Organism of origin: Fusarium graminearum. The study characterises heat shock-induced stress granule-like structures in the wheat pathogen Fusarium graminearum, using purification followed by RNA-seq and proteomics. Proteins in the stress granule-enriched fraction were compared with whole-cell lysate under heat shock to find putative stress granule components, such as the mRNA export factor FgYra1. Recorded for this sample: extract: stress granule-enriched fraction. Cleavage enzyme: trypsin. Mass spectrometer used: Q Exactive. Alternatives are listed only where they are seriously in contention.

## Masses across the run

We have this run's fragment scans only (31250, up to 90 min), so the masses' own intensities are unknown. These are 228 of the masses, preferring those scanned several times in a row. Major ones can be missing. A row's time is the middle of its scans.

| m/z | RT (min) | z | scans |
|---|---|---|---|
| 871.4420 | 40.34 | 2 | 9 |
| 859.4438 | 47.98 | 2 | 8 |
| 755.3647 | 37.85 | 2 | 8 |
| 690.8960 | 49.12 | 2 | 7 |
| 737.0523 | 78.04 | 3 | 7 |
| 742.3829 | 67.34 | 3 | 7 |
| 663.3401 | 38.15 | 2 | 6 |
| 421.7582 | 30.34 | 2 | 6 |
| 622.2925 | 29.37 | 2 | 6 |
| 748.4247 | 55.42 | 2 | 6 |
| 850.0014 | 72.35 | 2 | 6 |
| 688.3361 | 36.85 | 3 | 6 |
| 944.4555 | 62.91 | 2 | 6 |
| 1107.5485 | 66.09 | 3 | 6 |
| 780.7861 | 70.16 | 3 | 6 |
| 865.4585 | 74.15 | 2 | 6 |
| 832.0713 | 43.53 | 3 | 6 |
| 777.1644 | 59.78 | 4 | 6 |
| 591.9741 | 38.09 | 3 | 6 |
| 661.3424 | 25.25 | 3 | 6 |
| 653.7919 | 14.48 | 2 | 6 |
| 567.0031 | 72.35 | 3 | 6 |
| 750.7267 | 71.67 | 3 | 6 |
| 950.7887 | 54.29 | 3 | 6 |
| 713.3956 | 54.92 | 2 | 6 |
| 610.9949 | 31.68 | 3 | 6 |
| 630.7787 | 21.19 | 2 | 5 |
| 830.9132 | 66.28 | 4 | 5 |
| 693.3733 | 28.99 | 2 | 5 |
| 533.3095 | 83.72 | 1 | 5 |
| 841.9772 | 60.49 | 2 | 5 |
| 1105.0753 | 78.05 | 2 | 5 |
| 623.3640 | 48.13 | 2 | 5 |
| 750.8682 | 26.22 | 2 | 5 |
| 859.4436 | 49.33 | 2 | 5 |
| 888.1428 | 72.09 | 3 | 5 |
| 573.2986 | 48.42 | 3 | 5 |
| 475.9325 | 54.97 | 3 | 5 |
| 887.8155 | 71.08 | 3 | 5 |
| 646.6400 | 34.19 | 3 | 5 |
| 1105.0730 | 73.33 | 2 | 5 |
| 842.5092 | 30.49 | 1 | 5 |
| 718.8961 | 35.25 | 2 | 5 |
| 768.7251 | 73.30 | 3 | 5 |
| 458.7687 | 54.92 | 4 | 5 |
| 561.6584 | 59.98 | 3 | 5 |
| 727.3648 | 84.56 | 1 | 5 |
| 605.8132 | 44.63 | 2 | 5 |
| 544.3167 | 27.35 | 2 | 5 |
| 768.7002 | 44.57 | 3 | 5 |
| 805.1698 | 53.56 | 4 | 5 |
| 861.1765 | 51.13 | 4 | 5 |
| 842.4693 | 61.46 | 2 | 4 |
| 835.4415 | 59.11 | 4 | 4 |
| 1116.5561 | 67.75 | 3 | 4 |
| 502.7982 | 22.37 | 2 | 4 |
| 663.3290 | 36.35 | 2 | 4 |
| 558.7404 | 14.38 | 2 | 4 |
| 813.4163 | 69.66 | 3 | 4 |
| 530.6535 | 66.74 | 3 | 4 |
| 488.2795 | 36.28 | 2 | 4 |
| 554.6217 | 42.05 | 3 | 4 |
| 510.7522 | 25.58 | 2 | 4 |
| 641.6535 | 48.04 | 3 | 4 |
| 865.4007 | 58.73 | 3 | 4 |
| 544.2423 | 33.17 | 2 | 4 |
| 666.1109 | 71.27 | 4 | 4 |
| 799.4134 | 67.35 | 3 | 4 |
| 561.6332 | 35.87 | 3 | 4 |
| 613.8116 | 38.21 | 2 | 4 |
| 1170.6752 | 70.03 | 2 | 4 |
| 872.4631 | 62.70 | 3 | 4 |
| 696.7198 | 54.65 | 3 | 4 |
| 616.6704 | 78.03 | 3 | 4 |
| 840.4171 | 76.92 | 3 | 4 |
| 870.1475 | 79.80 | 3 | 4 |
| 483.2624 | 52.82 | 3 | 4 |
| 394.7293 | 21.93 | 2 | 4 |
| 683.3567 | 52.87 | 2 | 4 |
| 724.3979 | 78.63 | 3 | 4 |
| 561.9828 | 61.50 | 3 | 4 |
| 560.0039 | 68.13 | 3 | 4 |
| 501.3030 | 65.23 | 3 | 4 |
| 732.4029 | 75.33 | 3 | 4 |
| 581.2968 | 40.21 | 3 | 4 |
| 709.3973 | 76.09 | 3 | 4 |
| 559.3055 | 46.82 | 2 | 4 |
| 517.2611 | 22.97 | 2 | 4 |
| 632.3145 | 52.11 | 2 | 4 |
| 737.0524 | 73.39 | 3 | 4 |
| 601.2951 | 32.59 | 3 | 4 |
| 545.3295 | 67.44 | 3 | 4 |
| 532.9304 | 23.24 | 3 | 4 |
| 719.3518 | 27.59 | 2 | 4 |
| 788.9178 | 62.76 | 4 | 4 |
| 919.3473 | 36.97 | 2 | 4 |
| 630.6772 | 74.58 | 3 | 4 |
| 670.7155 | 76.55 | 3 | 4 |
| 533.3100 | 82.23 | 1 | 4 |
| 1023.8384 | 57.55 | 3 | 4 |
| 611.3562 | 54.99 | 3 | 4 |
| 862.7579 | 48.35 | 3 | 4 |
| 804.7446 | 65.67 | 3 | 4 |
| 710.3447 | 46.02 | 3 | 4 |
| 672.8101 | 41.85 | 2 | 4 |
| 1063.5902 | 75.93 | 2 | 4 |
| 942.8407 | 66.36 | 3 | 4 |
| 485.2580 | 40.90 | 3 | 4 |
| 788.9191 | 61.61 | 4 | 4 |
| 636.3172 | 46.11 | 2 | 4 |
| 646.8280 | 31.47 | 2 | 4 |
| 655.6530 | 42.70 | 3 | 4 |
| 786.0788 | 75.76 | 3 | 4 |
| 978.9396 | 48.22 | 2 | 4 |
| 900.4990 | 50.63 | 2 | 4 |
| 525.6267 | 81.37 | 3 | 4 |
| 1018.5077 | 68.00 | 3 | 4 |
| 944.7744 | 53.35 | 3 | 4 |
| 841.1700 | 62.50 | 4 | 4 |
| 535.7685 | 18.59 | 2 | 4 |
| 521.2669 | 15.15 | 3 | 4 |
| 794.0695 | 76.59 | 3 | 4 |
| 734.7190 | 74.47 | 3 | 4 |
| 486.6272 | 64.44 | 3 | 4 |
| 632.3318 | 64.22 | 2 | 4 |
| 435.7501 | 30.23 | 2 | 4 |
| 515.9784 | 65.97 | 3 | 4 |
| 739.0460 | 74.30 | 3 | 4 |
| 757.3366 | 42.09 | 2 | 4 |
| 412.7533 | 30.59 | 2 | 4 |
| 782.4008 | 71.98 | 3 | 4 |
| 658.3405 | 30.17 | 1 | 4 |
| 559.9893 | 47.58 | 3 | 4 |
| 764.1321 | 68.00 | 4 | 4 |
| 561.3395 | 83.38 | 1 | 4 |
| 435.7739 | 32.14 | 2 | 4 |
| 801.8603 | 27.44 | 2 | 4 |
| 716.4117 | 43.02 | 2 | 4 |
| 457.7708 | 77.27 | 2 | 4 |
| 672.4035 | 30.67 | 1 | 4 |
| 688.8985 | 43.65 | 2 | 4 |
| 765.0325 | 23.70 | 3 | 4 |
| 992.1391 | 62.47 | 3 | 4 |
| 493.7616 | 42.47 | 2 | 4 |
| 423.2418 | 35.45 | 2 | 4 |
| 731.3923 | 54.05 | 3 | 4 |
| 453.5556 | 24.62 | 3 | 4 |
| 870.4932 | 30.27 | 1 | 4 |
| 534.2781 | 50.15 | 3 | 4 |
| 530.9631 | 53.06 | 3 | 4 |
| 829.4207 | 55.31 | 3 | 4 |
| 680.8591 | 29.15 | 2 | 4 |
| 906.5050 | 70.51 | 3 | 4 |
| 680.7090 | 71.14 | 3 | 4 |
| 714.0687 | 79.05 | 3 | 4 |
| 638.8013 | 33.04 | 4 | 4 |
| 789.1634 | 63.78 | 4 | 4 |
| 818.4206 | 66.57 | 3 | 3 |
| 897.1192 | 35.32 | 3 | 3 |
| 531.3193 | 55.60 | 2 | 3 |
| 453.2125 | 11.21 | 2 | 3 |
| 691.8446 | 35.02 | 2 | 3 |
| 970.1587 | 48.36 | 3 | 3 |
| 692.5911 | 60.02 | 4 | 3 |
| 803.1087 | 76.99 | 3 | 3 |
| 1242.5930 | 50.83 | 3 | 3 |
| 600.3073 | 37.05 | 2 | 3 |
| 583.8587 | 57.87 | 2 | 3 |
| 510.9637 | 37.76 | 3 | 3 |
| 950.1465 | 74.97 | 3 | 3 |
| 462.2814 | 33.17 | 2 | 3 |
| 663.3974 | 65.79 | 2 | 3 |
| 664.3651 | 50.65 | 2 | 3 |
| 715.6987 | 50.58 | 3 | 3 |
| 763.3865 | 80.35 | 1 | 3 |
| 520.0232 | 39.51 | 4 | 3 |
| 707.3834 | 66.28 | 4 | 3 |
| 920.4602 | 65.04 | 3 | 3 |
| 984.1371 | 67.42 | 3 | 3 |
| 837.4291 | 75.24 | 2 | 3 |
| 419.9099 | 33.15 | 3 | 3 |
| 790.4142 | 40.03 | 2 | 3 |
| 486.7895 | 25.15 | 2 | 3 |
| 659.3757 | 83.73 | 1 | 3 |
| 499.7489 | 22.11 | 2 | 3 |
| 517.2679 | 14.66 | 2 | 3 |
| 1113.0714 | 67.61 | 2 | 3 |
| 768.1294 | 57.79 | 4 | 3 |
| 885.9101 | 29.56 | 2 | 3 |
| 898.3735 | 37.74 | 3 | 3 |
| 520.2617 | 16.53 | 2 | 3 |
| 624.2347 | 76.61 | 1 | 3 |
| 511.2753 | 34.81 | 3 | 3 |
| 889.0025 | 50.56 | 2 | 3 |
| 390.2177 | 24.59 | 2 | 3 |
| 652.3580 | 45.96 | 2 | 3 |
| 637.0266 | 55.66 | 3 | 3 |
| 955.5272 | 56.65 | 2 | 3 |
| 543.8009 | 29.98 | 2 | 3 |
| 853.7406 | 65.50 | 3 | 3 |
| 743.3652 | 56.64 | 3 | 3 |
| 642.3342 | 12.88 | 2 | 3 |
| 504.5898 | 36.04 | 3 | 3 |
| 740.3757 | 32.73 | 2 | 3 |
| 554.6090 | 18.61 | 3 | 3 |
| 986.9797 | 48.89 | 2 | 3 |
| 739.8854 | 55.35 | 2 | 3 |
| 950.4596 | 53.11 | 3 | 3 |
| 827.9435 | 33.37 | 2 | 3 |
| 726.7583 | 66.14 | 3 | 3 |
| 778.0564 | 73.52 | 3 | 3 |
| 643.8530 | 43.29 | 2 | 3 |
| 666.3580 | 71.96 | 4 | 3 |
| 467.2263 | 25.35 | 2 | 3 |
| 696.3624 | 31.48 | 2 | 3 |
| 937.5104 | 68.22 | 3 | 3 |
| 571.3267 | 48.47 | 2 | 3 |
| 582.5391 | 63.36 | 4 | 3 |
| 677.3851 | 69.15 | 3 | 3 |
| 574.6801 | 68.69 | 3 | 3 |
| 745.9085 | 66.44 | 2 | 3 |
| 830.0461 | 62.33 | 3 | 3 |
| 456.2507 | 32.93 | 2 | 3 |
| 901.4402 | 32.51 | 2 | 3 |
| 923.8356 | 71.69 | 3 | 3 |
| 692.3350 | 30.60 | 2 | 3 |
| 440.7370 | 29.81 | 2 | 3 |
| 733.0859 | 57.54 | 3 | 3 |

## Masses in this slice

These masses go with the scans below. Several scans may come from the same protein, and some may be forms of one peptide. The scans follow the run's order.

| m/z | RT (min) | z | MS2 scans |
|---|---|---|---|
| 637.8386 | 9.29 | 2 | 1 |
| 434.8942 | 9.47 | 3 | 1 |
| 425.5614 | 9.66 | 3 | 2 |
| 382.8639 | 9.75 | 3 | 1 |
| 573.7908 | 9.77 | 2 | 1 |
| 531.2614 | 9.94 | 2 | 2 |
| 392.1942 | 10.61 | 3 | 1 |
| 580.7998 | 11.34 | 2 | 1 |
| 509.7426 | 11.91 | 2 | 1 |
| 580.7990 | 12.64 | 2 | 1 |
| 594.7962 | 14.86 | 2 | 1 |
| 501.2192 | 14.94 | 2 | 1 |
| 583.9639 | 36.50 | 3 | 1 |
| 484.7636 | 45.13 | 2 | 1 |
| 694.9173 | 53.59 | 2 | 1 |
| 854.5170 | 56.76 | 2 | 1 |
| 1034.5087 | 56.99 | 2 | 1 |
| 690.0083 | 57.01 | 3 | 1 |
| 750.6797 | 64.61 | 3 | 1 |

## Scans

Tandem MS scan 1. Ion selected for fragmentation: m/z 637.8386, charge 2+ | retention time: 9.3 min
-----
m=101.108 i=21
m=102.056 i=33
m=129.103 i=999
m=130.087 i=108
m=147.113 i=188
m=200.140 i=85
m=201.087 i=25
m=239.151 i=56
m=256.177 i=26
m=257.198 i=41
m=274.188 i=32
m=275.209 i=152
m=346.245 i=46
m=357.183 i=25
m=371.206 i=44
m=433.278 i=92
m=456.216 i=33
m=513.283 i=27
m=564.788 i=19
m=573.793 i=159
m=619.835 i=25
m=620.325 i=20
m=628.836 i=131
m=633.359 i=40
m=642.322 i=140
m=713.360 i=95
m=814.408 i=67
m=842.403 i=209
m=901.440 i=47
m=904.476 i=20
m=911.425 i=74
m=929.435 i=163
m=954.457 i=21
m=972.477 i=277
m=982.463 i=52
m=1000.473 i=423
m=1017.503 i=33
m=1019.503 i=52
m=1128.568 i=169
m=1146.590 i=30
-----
Matched peaks:
ion	m/z
imm(K)	101.108
imm(E)	102.056
y1-H2O	129.103
y1-NH3	130.087
y1	147.113
int AK	200.140
int AE	201.087
b2-NH3	239.151
b2	256.177
y2-H2O	257.198
y2	275.209
y3	346.245
b7++	357.183
b3	371.206
y4	433.278
b9-H2O++	456.216
b5	513.283
b11++	564.788
prec-H2O++	628.836
y6	633.359
b6	642.322
b7	713.360
a8	814.408
b8	842.403
a9	901.440
y9	904.476
b9-H2O	911.425
b9	929.435
a10	972.477
b10-H2O	982.463
b10	1000.473
y10	1019.503
b11	1128.568
Top candidate: VRDAAEAESAKK
Posterior probability: 0.99
Close rivals: -
From: 60S ribosomal protein L13 (FUG_LOCUS832, A0A2H3FQL3, Gibberella zeae)

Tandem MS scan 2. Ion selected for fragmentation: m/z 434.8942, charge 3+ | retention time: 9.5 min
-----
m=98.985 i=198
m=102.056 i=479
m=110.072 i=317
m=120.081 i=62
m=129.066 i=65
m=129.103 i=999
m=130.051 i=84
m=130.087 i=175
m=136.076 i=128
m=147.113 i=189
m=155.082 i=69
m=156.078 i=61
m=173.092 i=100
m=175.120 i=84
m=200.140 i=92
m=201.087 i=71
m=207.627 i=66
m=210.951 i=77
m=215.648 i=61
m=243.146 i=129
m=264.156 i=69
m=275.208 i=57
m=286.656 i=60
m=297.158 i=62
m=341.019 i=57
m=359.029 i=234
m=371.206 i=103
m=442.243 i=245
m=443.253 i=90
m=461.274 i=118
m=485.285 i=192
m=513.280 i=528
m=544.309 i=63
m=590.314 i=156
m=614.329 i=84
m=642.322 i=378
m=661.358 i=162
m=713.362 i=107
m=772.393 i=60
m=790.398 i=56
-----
Compared with scan 1, the neutral mass is about 28.00 Da heavier. Recurring here: that scan's b3, b5, b6, b7, y1 and y2. Shifted by that mass: that scan's y4 to 461.274, y6 to 661.358.
Matched peaks:
ion	m/z
imm(E)	102.056
y1-H2O	129.103
y1-NH3	130.087
y1	147.113
y2	275.208
y5-H2O++	286.656
b3	371.206
b4	442.243
y4	461.274
a5	485.285
b5	513.280
y5	590.314
a6	614.329
b6	642.322
y6	661.358
b7	713.362
y7-H2O	772.393
y7	790.398
Top candidate: VRDAAEAES[Formyl]AKK
Posterior probability: 0.85
Close rivals: -
From: 60S ribosomal protein L13 (FUG_LOCUS832, A0A2H3FQL3, Gibberella zeae)

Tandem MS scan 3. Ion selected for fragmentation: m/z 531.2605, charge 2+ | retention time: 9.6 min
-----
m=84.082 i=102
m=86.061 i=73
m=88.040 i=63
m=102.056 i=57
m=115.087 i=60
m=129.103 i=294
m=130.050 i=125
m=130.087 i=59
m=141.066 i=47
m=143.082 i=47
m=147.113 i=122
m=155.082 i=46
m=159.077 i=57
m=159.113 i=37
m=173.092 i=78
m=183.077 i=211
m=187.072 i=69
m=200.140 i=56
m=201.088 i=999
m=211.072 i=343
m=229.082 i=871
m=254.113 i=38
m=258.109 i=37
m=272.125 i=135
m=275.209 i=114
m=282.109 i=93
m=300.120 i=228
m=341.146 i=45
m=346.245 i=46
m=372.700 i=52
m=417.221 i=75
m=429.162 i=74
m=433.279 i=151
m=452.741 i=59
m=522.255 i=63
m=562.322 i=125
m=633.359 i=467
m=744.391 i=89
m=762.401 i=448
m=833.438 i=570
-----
Relative to scan 1, the neutral mass is about 213.16 Da lighter. Recurring here: scan 1's y1, y2, y3, y4 and y6. Moved by the same mass: that scan's b5 to 300.120 (b3 here), b6 to 429.162 (b4 here).
Matched peaks:
ion	m/z
imm(K-NH3)	84.082
imm(D)	88.040
imm(E)	102.056
int AA-CO	115.087
y1-H2O	129.103
a1	130.050
y1-NH3	130.087
int SA-H2O	141.066
int AA	143.082
y1	147.113
int SA	159.077
int AK	200.140
a2	201.088
b2-H2O	211.072
b2	229.082
a3	272.125
y2	275.209
b3-H2O	282.109
b3	300.120
y3	346.245
y7-H2O++	372.700
y8++	417.221
b4	429.162
y4	433.279
y9++	452.741
prec-H2O++	522.255
y5	562.322
y6	633.359
y7-H2O	744.391
y7	762.401
y8	833.438
Top candidate: [Acetyl]-DAAEAESAKK
Posterior probability: 0.80
Close rivals: -
From: 60S ribosomal protein L13 (FUG_LOCUS832, A0A2H3FQL3, Gibberella zeae), if the peptide is right

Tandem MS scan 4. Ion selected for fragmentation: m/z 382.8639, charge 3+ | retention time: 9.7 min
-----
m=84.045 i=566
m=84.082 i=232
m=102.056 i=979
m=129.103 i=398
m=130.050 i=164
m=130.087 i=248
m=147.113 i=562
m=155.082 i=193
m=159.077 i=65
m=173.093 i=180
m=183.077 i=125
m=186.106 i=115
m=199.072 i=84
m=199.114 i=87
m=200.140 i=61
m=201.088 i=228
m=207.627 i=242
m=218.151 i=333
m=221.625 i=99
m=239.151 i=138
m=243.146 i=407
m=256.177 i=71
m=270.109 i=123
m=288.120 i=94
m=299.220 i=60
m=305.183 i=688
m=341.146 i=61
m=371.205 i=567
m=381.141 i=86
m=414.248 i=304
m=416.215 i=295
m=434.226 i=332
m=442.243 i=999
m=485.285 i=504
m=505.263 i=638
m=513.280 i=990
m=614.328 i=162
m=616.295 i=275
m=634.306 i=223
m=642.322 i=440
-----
Compared with scan 1, the neutral mass is about 128.09 Da lighter. Shared peaks include that scan's b2, b3, b5, b6 and y1. Moved by the same mass: that scan's y3 to 218.151 (y2 here), y4 to 305.183 (y3 here), y6 to 505.263 (y5 here).
Matched peaks:
ion	m/z
imm(E-H2O)	84.045
imm(K-NH3)	84.082
imm(E)	102.056
y1-H2O	129.103
y1-NH3	130.087
y1	147.113
int SA	159.077
int AE-CO	173.093
int AE-H2O	183.077
b3++	186.106
y2-H2O	200.140
int AE	201.088
y2	218.151
b4++	221.625
b2-NH3	239.151
b2	256.177
int AES-H2O	270.109
int AES	288.120
y3	305.183
b3	371.205
a4	414.248
y4-H2O	416.215
y4	434.226
b4	442.243
a5	485.285
y5	505.263
b5	513.280
a6	614.328
y6-H2O	616.295
y6	634.306
b6	642.322
Top candidate: VRDAAEAESAK
Posterior probability: 0.99
Close rivals: -
From: 60S ribosomal protein L13 (FUG_LOCUS832, A0A2H3FQL3, Gibberella zeae)

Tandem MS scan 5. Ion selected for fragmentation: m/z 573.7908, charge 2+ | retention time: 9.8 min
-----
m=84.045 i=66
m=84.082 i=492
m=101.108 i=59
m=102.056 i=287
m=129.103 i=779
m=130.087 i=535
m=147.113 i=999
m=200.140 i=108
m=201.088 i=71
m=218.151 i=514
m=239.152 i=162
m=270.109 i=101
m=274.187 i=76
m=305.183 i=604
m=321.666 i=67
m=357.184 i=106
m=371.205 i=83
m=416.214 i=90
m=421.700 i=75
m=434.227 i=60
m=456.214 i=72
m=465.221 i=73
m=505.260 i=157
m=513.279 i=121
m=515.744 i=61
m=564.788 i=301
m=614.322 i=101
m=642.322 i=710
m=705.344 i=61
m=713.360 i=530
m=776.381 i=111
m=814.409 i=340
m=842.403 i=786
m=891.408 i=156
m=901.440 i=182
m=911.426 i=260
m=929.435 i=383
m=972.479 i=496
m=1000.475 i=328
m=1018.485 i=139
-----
Same neutral mass as scan 4, in a different charge state and at about the same time. The peaks in common include scan 4's b3, b5, b6, y1, y2, y3, y4 and y5.
Matched peaks:
ion	m/z
imm(E-H2O)	84.045
imm(K-NH3)	84.082
imm(K)	101.108
imm(E)	102.056
y1-H2O	129.103
y1-NH3	130.087
y1	147.113
y2-H2O	200.140
int AE	201.088
y2	218.151
b2-NH3	239.152
y3	305.183
b6++	321.666
b7++	357.184
b3	371.205
y4-H2O	416.214
y4	434.227
b9-H2O++	456.214
b9++	465.221
y5	505.260
b5	513.279
y10-NH3++	515.744
prec-H2O++	564.788
b6	642.322
y7	705.344
b7	713.360
y8	776.381
a8	814.409
b8	842.403
y9	891.408
a9	901.440
b9-H2O	911.426
b9	929.435
a10	972.479
b10	1000.475
Top candidate: VRDAAEAESAK
Posterior probability: 0.99
Close rivals: -
From: 60S ribosomal protein L13 (FUG_LOCUS832, A0A2H3FQL3, Gibberella zeae)

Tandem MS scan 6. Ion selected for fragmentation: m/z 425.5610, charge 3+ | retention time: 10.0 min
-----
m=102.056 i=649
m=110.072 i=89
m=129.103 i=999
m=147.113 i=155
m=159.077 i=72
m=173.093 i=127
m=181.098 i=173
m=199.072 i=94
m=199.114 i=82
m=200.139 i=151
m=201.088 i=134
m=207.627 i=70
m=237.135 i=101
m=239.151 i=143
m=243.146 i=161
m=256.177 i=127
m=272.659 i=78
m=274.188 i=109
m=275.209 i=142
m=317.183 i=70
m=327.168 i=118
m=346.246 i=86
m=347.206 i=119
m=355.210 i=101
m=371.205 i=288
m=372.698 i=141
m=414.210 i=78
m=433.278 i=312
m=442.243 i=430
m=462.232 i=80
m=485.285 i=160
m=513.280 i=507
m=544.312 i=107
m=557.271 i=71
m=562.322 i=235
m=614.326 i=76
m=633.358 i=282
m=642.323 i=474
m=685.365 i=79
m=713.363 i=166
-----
Same neutral mass as scan 1, at another charge. The peaks in common include that scan's b5, b6, b7, y1, y2, y3, y4 and y6.
Matched peaks:
ion	m/z
imm(E)	102.056
y1-H2O	129.103
y1	147.113
int SA	159.077
int AE-CO	173.093
int AK	200.139
int AE	201.088
b2-NH3	239.151
b2	256.177
y5-H2O++	272.659
y2	275.209
y6++	317.183
y3	346.246
b3	371.205
y7-H2O++	372.698
int RDAA	414.210
y4	433.278
b4	442.243
a5	485.285
b5	513.280
y5-H2O	544.312
y5	562.322
a6	614.326
y6	633.358
b6	642.323
a7	685.365
b7	713.363
Top candidate: VRDAAEAESAKK
Posterior probability: 0.99
Close rivals: -
From: 60S ribosomal protein L13 (FUG_LOCUS832, A0A2H3FQL3, Gibberella zeae)

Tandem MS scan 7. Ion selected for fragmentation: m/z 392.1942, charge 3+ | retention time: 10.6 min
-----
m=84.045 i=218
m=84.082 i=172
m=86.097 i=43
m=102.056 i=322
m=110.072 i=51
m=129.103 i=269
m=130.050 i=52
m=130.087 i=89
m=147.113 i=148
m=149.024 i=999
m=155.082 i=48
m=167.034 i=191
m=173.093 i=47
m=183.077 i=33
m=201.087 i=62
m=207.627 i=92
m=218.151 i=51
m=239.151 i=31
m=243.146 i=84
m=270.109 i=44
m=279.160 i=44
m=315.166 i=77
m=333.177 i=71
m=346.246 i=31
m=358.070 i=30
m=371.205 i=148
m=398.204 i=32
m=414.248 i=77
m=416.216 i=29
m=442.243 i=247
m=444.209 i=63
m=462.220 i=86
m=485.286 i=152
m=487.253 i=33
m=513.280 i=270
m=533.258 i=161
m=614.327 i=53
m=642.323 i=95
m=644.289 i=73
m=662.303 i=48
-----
Against scan 4, this peptide measures about 27.99 Da heavier. Recurring here: scan 4's b3, b4, b5, b6, y1 and y2. Moved by the same mass: that scan's y3 to 333.177, y4 to 462.220, y5 to 533.258, y6 to 662.303.
Matched peaks:
ion	m/z
imm(E-H2O)	84.045
imm(K-NH3)	84.082
imm(E)	102.056
y1-H2O	129.103
y1-NH3	130.087
y1	147.113
y2	218.151
b2-NH3	239.151
y3-H2O	315.166
y3	333.177
b3	371.205
a4	414.248
b4	442.243
y4-H2O	444.209
y4	462.220
a5	485.286
b5	513.280
y5	533.258
a6	614.327
b6	642.323
y6-H2O	644.289
y6	662.303
Top candidate: VRDAAEAES[Formyl]AK
Posterior probability: 0.90
Close rivals: -
From: 60S ribosomal protein L13 (FUG_LOCUS832, A0A2H3FQL3, Gibberella zeae)

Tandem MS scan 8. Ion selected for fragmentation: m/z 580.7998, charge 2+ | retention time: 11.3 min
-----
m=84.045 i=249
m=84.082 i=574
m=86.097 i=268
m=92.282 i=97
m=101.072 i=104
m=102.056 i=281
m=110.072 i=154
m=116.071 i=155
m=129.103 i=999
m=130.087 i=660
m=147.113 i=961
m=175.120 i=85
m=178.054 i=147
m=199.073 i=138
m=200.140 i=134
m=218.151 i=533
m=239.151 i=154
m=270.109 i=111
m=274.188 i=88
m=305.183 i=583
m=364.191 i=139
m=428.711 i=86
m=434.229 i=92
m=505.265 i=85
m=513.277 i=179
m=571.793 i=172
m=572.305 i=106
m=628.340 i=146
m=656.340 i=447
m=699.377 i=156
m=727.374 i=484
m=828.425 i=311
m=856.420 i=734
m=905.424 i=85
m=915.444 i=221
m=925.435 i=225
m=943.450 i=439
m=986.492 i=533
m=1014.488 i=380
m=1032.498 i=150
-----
Relative to scan 4, this peptide measures about 14.02 Da heavier. Recurring here: that scan's b5, y1, y2, y3, y4 and y5. Shifted by that mass: that scan's b6 to 656.340.
Matched peaks:
ion	m/z
imm(E-H2O)	84.045
imm(K-NH3)	84.082
imm(E)	102.056
y1-H2O	129.103
y1-NH3	130.087
y1	147.113
y2-H2O	200.140
y2	218.151
b2-NH3	239.151
y3	305.183
b7++	364.191
b8++	428.711
y4	434.229
y5	505.265
b5	513.277
prec-H2O++	571.793
a6	628.340
b6	656.340
a7	699.377
b7	727.374
a8	828.425
b8	856.420
y9	905.424
b9-H2O	925.435
b9	943.450
a10	986.492
b10	1014.488
Top candidate: VRDAAE[Methyl]AESAK
Posterior probability: 0.90
Close rivals: -
From: 60S ribosomal protein L13 (FUG_LOCUS832, A0A2H3FQL3, Gibberella zeae)

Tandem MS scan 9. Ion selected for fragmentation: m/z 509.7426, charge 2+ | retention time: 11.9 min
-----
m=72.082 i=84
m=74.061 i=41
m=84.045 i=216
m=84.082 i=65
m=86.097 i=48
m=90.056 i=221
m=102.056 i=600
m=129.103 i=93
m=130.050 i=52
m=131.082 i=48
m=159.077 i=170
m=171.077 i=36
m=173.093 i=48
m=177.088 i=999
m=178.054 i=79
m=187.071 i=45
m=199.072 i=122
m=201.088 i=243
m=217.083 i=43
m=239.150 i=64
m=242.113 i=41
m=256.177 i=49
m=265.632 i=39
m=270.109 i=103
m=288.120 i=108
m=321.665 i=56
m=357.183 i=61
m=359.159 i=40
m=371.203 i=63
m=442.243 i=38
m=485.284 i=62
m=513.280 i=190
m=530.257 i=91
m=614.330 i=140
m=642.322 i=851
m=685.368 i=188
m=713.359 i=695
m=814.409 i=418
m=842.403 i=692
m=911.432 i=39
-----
Compared with scan 5, the neutral mass is about 128.10 Da lighter. Recurring here: scan 5's b3, b5, b6, b6++, b7, b7++ and b8. Shifted by that mass: that scan's y2 to 90.056 (y1 here), y3 to 177.088 (y2 here).
Matched peaks:
ion	m/z
imm(V)	72.082
imm(E-H2O)	84.045
y1	90.056
imm(E)	102.056
y2-H2O	159.077
int AE-CO	173.093
y2	177.088
int DA	187.071
int ES-H2O	199.072
int AE	201.088
int ES	217.083
b2-NH3	239.150
b2	256.177
y3-H2O	288.120
b6++	321.665
b7++	357.183
y4-H2O	359.159
b3	371.203
b4	442.243
a5	485.284
b5	513.280
a6	614.330
b6	642.322
a7	685.368
b7	713.359
a8	814.409
b8	842.403
b9-H2O	911.432
Top candidate: VRDAAEAESA
Posterior probability: 0.99
Close rivals: -
From: 60S ribosomal protein L13 (FUG_LOCUS832, A0A2H3FQL3, Gibberella zeae)

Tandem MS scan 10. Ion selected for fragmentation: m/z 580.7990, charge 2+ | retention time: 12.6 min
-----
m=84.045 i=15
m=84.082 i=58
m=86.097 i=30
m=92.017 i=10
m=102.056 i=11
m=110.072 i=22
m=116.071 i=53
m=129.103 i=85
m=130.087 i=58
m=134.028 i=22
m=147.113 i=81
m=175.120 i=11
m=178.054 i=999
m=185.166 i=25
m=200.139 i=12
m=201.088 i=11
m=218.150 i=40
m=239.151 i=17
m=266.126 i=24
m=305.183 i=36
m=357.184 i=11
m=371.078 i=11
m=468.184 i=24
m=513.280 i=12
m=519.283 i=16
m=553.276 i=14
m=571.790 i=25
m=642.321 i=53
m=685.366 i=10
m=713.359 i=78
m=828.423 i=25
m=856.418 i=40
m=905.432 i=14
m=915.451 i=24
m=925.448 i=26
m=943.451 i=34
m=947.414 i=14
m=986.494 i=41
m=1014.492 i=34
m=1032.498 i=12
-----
The same precursor as scan 8. A modification may sit on another residue here, which would move the fragments between the two sites. Recurring here: that scan's b5, b8, b9, b10, y1, y2, y3 and y9.
Matched peaks:
ion	m/z
imm(E-H2O)	84.045
imm(K-NH3)	84.082
imm(E)	102.056
y1-H2O	129.103
y1-NH3	130.087
y1	147.113
y2-H2O	200.139
y2	218.150
b2-NH3	239.151
y3	305.183
b7++	357.184
b5	513.280
y5	519.283
prec-H2O++	571.790
b6	642.321
a7	685.366
b7	713.359
a8	828.423
b8	856.418
y9	905.432
a9	915.451
b9-H2O	925.448
b9	943.451
a10	986.494
b10	1014.492
Top candidate: VRDAAEAE[Methyl]SAK
Posterior probability: 0.90
Close rivals: -
From: 60S ribosomal protein L13 (FUG_LOCUS832, A0A2H3FQL3, Gibberella zeae)

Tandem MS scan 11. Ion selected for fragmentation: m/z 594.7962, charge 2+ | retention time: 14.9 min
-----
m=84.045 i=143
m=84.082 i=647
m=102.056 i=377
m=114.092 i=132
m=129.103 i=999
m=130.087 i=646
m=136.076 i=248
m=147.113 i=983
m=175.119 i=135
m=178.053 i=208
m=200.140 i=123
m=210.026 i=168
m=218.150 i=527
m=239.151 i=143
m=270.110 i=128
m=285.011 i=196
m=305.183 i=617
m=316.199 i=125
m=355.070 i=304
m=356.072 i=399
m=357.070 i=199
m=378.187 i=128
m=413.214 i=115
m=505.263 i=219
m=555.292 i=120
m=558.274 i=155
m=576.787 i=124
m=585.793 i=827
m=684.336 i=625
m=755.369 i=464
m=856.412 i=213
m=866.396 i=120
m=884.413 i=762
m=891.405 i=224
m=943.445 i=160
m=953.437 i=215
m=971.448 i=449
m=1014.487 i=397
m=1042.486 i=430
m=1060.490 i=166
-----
Against scan 4, this peptide measures about 42.01 Da heavier. The peaks in common include scan 4's y1, y2, y3 and y5. Moved by the same mass: scan 4's b3 to 413.214, b5 to 555.292, b6 to 684.336.
Matched peaks:
ion	m/z
imm(E-H2O)	84.045
imm(K-NH3)	84.082
imm(E)	102.056
a1	114.092
y1-H2O	129.103
y1-NH3	130.087
y1	147.113
y2-H2O	200.140
y2	218.150
y3	305.183
b7++	378.187
b3	413.214
y5	505.263
b5	555.292
prec-H2O++	585.793
b6	684.336
b7	755.369
b8-H2O	866.396
b8	884.413
y9	891.405
a9	943.445
b9-H2O	953.437
b9	971.448
a10	1014.487
b10	1042.486
Top candidate: [Acetyl]-VRDAAEAESAK
Posterior probability: 0.70
Close rivals: -
From: 60S ribosomal protein L13 (FUG_LOCUS832, A0A2H3FQL3, Gibberella zeae), if the peptide is right

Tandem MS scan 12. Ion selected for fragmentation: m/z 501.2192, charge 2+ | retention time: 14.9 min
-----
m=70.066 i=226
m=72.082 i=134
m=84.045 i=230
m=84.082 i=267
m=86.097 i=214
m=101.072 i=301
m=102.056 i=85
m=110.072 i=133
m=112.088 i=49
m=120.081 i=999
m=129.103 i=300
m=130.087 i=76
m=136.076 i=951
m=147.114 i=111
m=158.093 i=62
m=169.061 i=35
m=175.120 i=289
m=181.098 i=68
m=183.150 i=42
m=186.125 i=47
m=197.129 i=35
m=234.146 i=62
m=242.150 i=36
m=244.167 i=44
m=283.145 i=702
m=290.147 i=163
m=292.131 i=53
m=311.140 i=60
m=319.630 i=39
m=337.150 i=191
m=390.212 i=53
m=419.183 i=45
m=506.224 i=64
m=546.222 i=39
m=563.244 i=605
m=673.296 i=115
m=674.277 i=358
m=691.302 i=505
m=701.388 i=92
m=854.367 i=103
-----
Matched peaks:
ion	m/z
imm(E-H2O)	84.045
imm(Q)	101.072
imm(E)	102.056
imm(R-NH3)	112.088
imm(F)	120.081
imm(Y)	136.076
y1-NH3	158.093
y1	175.120
a2	283.145
y2	290.147
int YQ	292.131
b2	311.140
y6-H2O++	337.150
y4	506.224
y5-NH3	546.222
y5	563.244
y6-H2O	673.296
y6-NH3	674.277
y6	691.302
y7	854.367
Top candidate: FYQGSEDR
Posterior probability: 0.99
Close rivals: -
From: rRNA methyltransferase 2, mitochondrial (FGRAMPH1_01T06715, A0A1C3YJ92, Gibberella zeae)

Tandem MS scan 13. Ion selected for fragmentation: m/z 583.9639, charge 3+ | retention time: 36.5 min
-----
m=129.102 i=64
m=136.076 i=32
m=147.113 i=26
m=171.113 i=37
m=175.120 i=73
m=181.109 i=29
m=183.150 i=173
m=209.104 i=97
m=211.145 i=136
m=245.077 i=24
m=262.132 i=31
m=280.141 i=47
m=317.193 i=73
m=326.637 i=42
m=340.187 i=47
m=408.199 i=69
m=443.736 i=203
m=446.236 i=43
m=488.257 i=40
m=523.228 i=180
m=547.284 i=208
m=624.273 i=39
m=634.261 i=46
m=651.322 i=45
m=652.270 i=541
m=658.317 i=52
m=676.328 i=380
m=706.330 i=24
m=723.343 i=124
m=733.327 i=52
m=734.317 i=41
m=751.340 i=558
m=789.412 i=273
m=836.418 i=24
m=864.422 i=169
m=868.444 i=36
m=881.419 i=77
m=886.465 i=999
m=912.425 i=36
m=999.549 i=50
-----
Matched peaks:
ion	m/z
y1	175.120
a2	181.109
int LP-CO	183.150
b2	209.104
int LP	211.145
int DE	245.077
b3-H2O	262.132
b3	280.141
y3	317.193
b6++	326.637
int PLE	340.187
b4	408.199
y8++	443.736
y4	446.236
b5	523.228
y5	547.284
a6	624.273
b6-H2O	634.261
b6	652.270
y6-H2O	658.317
y6	676.328
a7	723.343
b7-H2O	733.327
b7-NH3	734.317
b7	751.340
y7	789.412
b8	864.422
y8	886.465
y9	999.549
Top candidate: HAAQDEVLPLETEAAR
Posterior probability: 0.99
Close rivals: -
From: rRNA methyltransferase 2, mitochondrial (FGRAMPH1_01T06715, A0A1C3YJ92, Gibberella zeae)

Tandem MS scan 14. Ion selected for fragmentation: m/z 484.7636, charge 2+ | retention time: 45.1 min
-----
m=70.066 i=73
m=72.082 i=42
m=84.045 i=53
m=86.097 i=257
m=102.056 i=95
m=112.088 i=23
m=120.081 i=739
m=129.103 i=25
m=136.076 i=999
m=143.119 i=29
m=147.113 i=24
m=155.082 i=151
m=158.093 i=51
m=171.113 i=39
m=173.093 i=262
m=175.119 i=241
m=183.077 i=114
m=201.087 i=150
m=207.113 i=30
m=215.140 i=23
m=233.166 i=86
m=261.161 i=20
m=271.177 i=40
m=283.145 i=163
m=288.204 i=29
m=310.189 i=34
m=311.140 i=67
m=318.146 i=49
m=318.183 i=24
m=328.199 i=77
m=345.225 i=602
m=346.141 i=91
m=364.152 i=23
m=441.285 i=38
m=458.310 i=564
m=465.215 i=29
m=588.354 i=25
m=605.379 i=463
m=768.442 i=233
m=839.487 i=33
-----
Matched peaks:
ion	m/z
imm(E-H2O)	84.045
imm(L/I)	86.097
a1	102.056
imm(R-NH3)	112.088
imm(F)	120.081
imm(Y)	136.076
int IG-CO	143.119
y1-NH3	158.093
int IG	171.113
a2	173.093
y1	175.119
b2-H2O	183.077
b2	201.087
int FI-CO	233.166
int FI	261.161
y2-NH3	271.177
int YF-CO	283.145
y2	288.204
int YF	311.140
int FIG	318.183
y3-NH3	328.199
y3	345.225
b3-H2O	346.141
b3	364.152
y4-NH3	441.285
y4	458.310
y5-NH3	588.354
y5	605.379
y6	768.442
y7	839.487
Top candidate: EAYFIGLR
Posterior probability: 0.99
Close rivals: -
From: rRNA methyltransferase 2, mitochondrial (FGRAMPH1_01T06715, A0A1C3YJ92, Gibberella zeae)

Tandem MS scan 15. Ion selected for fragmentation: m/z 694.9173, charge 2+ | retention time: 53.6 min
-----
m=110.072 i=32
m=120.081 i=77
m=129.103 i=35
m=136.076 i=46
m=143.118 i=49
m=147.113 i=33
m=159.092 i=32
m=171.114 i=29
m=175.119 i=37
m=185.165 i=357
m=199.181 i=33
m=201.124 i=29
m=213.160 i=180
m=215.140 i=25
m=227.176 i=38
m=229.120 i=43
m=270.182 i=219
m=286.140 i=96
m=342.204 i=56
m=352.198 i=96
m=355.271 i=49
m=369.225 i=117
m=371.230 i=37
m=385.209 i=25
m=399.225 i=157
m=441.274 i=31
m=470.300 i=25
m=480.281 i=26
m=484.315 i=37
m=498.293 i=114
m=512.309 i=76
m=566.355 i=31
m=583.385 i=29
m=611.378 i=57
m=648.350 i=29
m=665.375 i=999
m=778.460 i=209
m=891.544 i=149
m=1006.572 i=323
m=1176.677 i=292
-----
Matched peaks:
ion	m/z
int IG-CO	143.118
int IG	171.114
y1	175.119
a2	185.165
int LI-CO	199.181
int ID-CO	201.124
b2	213.160
int LI	227.176
int ID	229.120
b3	270.182
int GID	286.140
int IDL	342.204
y3-NH3	352.198
y3	369.225
int IGID	399.225
a5	470.300
b5-H2O	480.281
b5	498.293
a6	583.385
b6	611.378
y6-NH3	648.350
y6	665.375
y7	778.460
y8	891.544
y9	1006.572
y11	1176.677
Top candidate: VIGIDLIPAQPPR
Posterior probability: 0.99
Close rivals: -
From: rRNA methyltransferase 2, mitochondrial (FGRAMPH1_01T06715, A0A1C3YJ92, Gibberella zeae)

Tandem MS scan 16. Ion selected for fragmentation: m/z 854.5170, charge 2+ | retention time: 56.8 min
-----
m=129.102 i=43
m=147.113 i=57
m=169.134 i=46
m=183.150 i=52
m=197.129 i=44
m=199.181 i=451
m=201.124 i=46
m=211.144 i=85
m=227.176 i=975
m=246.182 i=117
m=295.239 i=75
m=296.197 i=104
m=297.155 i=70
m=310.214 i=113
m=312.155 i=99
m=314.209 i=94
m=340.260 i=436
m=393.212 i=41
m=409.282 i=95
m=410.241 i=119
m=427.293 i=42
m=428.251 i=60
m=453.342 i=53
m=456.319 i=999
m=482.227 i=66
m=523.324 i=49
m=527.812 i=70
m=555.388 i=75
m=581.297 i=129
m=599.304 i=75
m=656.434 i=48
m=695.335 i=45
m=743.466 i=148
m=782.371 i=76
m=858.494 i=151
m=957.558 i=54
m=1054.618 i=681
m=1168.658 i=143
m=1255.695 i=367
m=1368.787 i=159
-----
Matched peaks: no assignments
Top candidate: no reliable match

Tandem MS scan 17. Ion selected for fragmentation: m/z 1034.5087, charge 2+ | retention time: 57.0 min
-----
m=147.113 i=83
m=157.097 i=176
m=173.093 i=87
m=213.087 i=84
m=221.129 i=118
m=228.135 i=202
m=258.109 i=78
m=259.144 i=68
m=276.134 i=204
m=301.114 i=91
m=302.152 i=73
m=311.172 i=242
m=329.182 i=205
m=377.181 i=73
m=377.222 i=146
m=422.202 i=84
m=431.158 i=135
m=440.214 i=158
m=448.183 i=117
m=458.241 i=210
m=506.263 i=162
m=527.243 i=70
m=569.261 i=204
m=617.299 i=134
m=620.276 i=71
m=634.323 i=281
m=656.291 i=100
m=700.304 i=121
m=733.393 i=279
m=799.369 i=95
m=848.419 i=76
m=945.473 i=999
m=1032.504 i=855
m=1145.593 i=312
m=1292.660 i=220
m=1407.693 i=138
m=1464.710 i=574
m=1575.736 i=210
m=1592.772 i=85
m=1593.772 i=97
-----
Matched peaks:
ion	m/z
y1	147.113
b2	157.097
int AT	173.093
int PD	213.087
b3	228.135
int QE	258.109
int FQ	276.134
int QGD	301.114
b4-H2O	311.172
b4	329.182
int TFQ	377.181
y3	377.222
int PDVQ	440.214
int FQGD	448.183
b5-H2O	458.241
y4	506.263
int PDVQE	569.261
y5-NH3	617.299
y5	634.323
int PDVQEM	700.304
y6	733.393
y7	848.419
y8	945.473
y9	1032.504
y10	1145.593
y11	1292.660
y12	1407.693
y13	1464.710
y14-NH3	1575.736
y14	1592.772
y14 M+1	1593.772
Top candidate: GVATFQGDFLSPDVQEMVK
Posterior probability: 0.99
Close rivals: -
From: rRNA methyltransferase 2, mitochondrial (FGRAMPH1_01T06715, A0A1C3YJ92, Gibberella zeae)

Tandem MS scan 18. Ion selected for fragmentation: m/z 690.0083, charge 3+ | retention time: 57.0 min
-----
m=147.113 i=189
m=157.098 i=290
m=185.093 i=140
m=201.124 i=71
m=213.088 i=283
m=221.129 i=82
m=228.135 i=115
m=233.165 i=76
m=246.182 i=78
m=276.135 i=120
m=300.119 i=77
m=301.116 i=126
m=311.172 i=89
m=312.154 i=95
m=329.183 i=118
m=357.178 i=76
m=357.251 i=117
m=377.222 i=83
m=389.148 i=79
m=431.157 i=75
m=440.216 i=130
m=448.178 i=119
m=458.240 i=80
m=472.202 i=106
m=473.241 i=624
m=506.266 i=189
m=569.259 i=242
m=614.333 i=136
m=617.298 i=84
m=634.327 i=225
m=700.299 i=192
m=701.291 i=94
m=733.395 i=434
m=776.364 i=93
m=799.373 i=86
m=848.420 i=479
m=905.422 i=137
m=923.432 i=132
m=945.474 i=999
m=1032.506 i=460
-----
The same neutral mass as scan 17, in a different charge state and at about the same time. Recurring here: that scan's y1, y3, y4, y5, y6, y7, y8 and y9.
Matched peaks:
ion	m/z
y1	147.113
b2	157.098
int SP	185.093
int LS	201.124
int PD	213.088
b3	228.135
y2	246.182
int FQ	276.135
int SPD	300.119
int QGD	301.116
b4-H2O	311.172
int PDV	312.154
b4	329.183
int VQE	357.178
y3	377.222
int QEM	389.148
int PDVQ	440.216
b5-H2O	458.240
int DVQE	472.202
y8++	473.241
y4	506.266
int PDVQE	569.259
y5-NH3	617.298
y5	634.327
int PDVQEM	700.299
y6	733.395
b8	776.364
y7	848.420
b9-H2O	905.422
b9	923.432
y8	945.474
y9	1032.506
Top candidate: GVATFQGDFLSPDVQEMVK
Posterior probability: 0.99
Close rivals: -
From: rRNA methyltransferase 2, mitochondrial (FGRAMPH1_01T06715, A0A1C3YJ92, Gibberella zeae)

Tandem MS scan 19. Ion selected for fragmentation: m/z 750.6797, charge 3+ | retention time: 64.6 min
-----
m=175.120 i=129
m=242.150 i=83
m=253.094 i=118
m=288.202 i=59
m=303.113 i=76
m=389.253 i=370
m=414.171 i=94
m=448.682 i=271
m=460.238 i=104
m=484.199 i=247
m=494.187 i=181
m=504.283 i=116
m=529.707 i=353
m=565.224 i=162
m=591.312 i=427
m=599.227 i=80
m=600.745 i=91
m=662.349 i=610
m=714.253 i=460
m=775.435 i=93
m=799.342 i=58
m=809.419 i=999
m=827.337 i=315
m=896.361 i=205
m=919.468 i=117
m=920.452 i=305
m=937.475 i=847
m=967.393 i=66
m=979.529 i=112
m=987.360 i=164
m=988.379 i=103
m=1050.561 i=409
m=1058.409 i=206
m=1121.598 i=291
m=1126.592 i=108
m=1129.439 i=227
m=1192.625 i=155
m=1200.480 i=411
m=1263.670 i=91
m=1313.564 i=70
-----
Matched peaks:
ion	m/z
y1	175.120
int LQ	242.150
b2	253.094
y2	288.202
int C[Carbamidomethyl]AA	303.113
y3	389.253
b8++	414.171
y8-H2O++	460.238
b9++	494.187
y4	504.283
b10++	529.707
b11++	565.224
y5	591.312
b6	599.227
b12++	600.745
y6	662.349
b7	714.253
a8	799.342
y7	809.419
b8	827.337
y8-H2O	919.468
y8-NH3	920.452
y8	937.475
b9	987.360
y9	1050.561
b10	1058.409
y10	1121.598
b11	1129.439
y11	1192.625
b12	1200.480
y12	1263.670
b13	1313.564
Top candidate: DHAGSMDLC[Carbamidomethyl]AAALQFASDTLR
Posterior probability: 0.99
Close rivals: -
From: rRNA methyltransferase 2, mitochondrial (FGRAMPH1_01T06715, A0A1C3YJ92, Gibberella zeae)

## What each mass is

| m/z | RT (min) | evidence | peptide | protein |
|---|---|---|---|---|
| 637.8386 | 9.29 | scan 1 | VRDAAEAESAKK | 60S ribosomal protein L13 (A0A2H3FQL3) |
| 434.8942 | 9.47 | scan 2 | VRDAAEAES[Formyl]AKK | 60S ribosomal protein L13 (A0A2H3FQL3) |
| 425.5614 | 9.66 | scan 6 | VRDAAEAESAKK | 60S ribosomal protein L13 (A0A2H3FQL3) |
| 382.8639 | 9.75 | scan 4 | VRDAAEAESAK | 60S ribosomal protein L13 (A0A2H3FQL3) |
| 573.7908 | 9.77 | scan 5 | VRDAAEAESAK | 60S ribosomal protein L13 (A0A2H3FQL3) |
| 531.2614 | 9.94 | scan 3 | [Acetyl]-DAAEAESAKK (uncertain) | 60S ribosomal protein L13 (A0A2H3FQL3), if the peptide is right |
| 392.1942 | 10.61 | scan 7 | VRDAAEAES[Formyl]AK | 60S ribosomal protein L13 (A0A2H3FQL3) |
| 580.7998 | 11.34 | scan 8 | VRDAAE[Methyl]AESAK | 60S ribosomal protein L13 (A0A2H3FQL3) |
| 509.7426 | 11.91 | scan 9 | VRDAAEAESA | 60S ribosomal protein L13 (A0A2H3FQL3) |
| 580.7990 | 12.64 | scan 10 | VRDAAEAE[Methyl]SAK | 60S ribosomal protein L13 (A0A2H3FQL3) |
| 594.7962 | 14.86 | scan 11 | [Acetyl]-VRDAAEAESAK (uncertain) | 60S ribosomal protein L13 (A0A2H3FQL3), if the peptide is right |
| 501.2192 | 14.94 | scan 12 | FYQGSEDR | rRNA methyltransferase 2, mitochondrial (A0A1C3YJ92) |
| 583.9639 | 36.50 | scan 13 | HAAQDEVLPLETEAAR | rRNA methyltransferase 2, mitochondrial (A0A1C3YJ92) |
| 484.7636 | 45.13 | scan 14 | EAYFIGLR | rRNA methyltransferase 2, mitochondrial (A0A1C3YJ92) |
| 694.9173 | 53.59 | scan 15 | VIGIDLIPAQPPR | rRNA methyltransferase 2, mitochondrial (A0A1C3YJ92) |
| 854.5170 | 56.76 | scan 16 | unlabelled | - |
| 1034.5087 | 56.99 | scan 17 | GVATFQGDFLSPDVQEMVK | rRNA methyltransferase 2, mitochondrial (A0A1C3YJ92) |
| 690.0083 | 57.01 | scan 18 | GVATFQGDFLSPDVQEMVK | rRNA methyltransferase 2, mitochondrial (A0A1C3YJ92) |
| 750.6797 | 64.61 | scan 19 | DHAGSMDLC[Carbamidomethyl]AAALQFASDTLR | rRNA methyltransferase 2, mitochondrial (A0A1C3YJ92) |

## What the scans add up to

- Scans 1, 2, 4, 5, 6, 7, 8, 9 and 10: 3 peptides of 60S ribosomal protein L13 (FUG_LOCUS832, A0A2H3FQL3, Gibberella zeae). These scans cover residues 201-212 of its 212 residues. Scans 3 and 11 may belong here too.
- Scans 12, 13, 14, 15, 17, 18 and 19: 6 peptides of rRNA methyltransferase 2, mitochondrial (FGRAMPH1_01T06715, A0A1C3YJ92, Gibberella zeae). These scans cover residues 137-168, 209-224, 267-287, 296-303 and 319-326 of its 335 residues.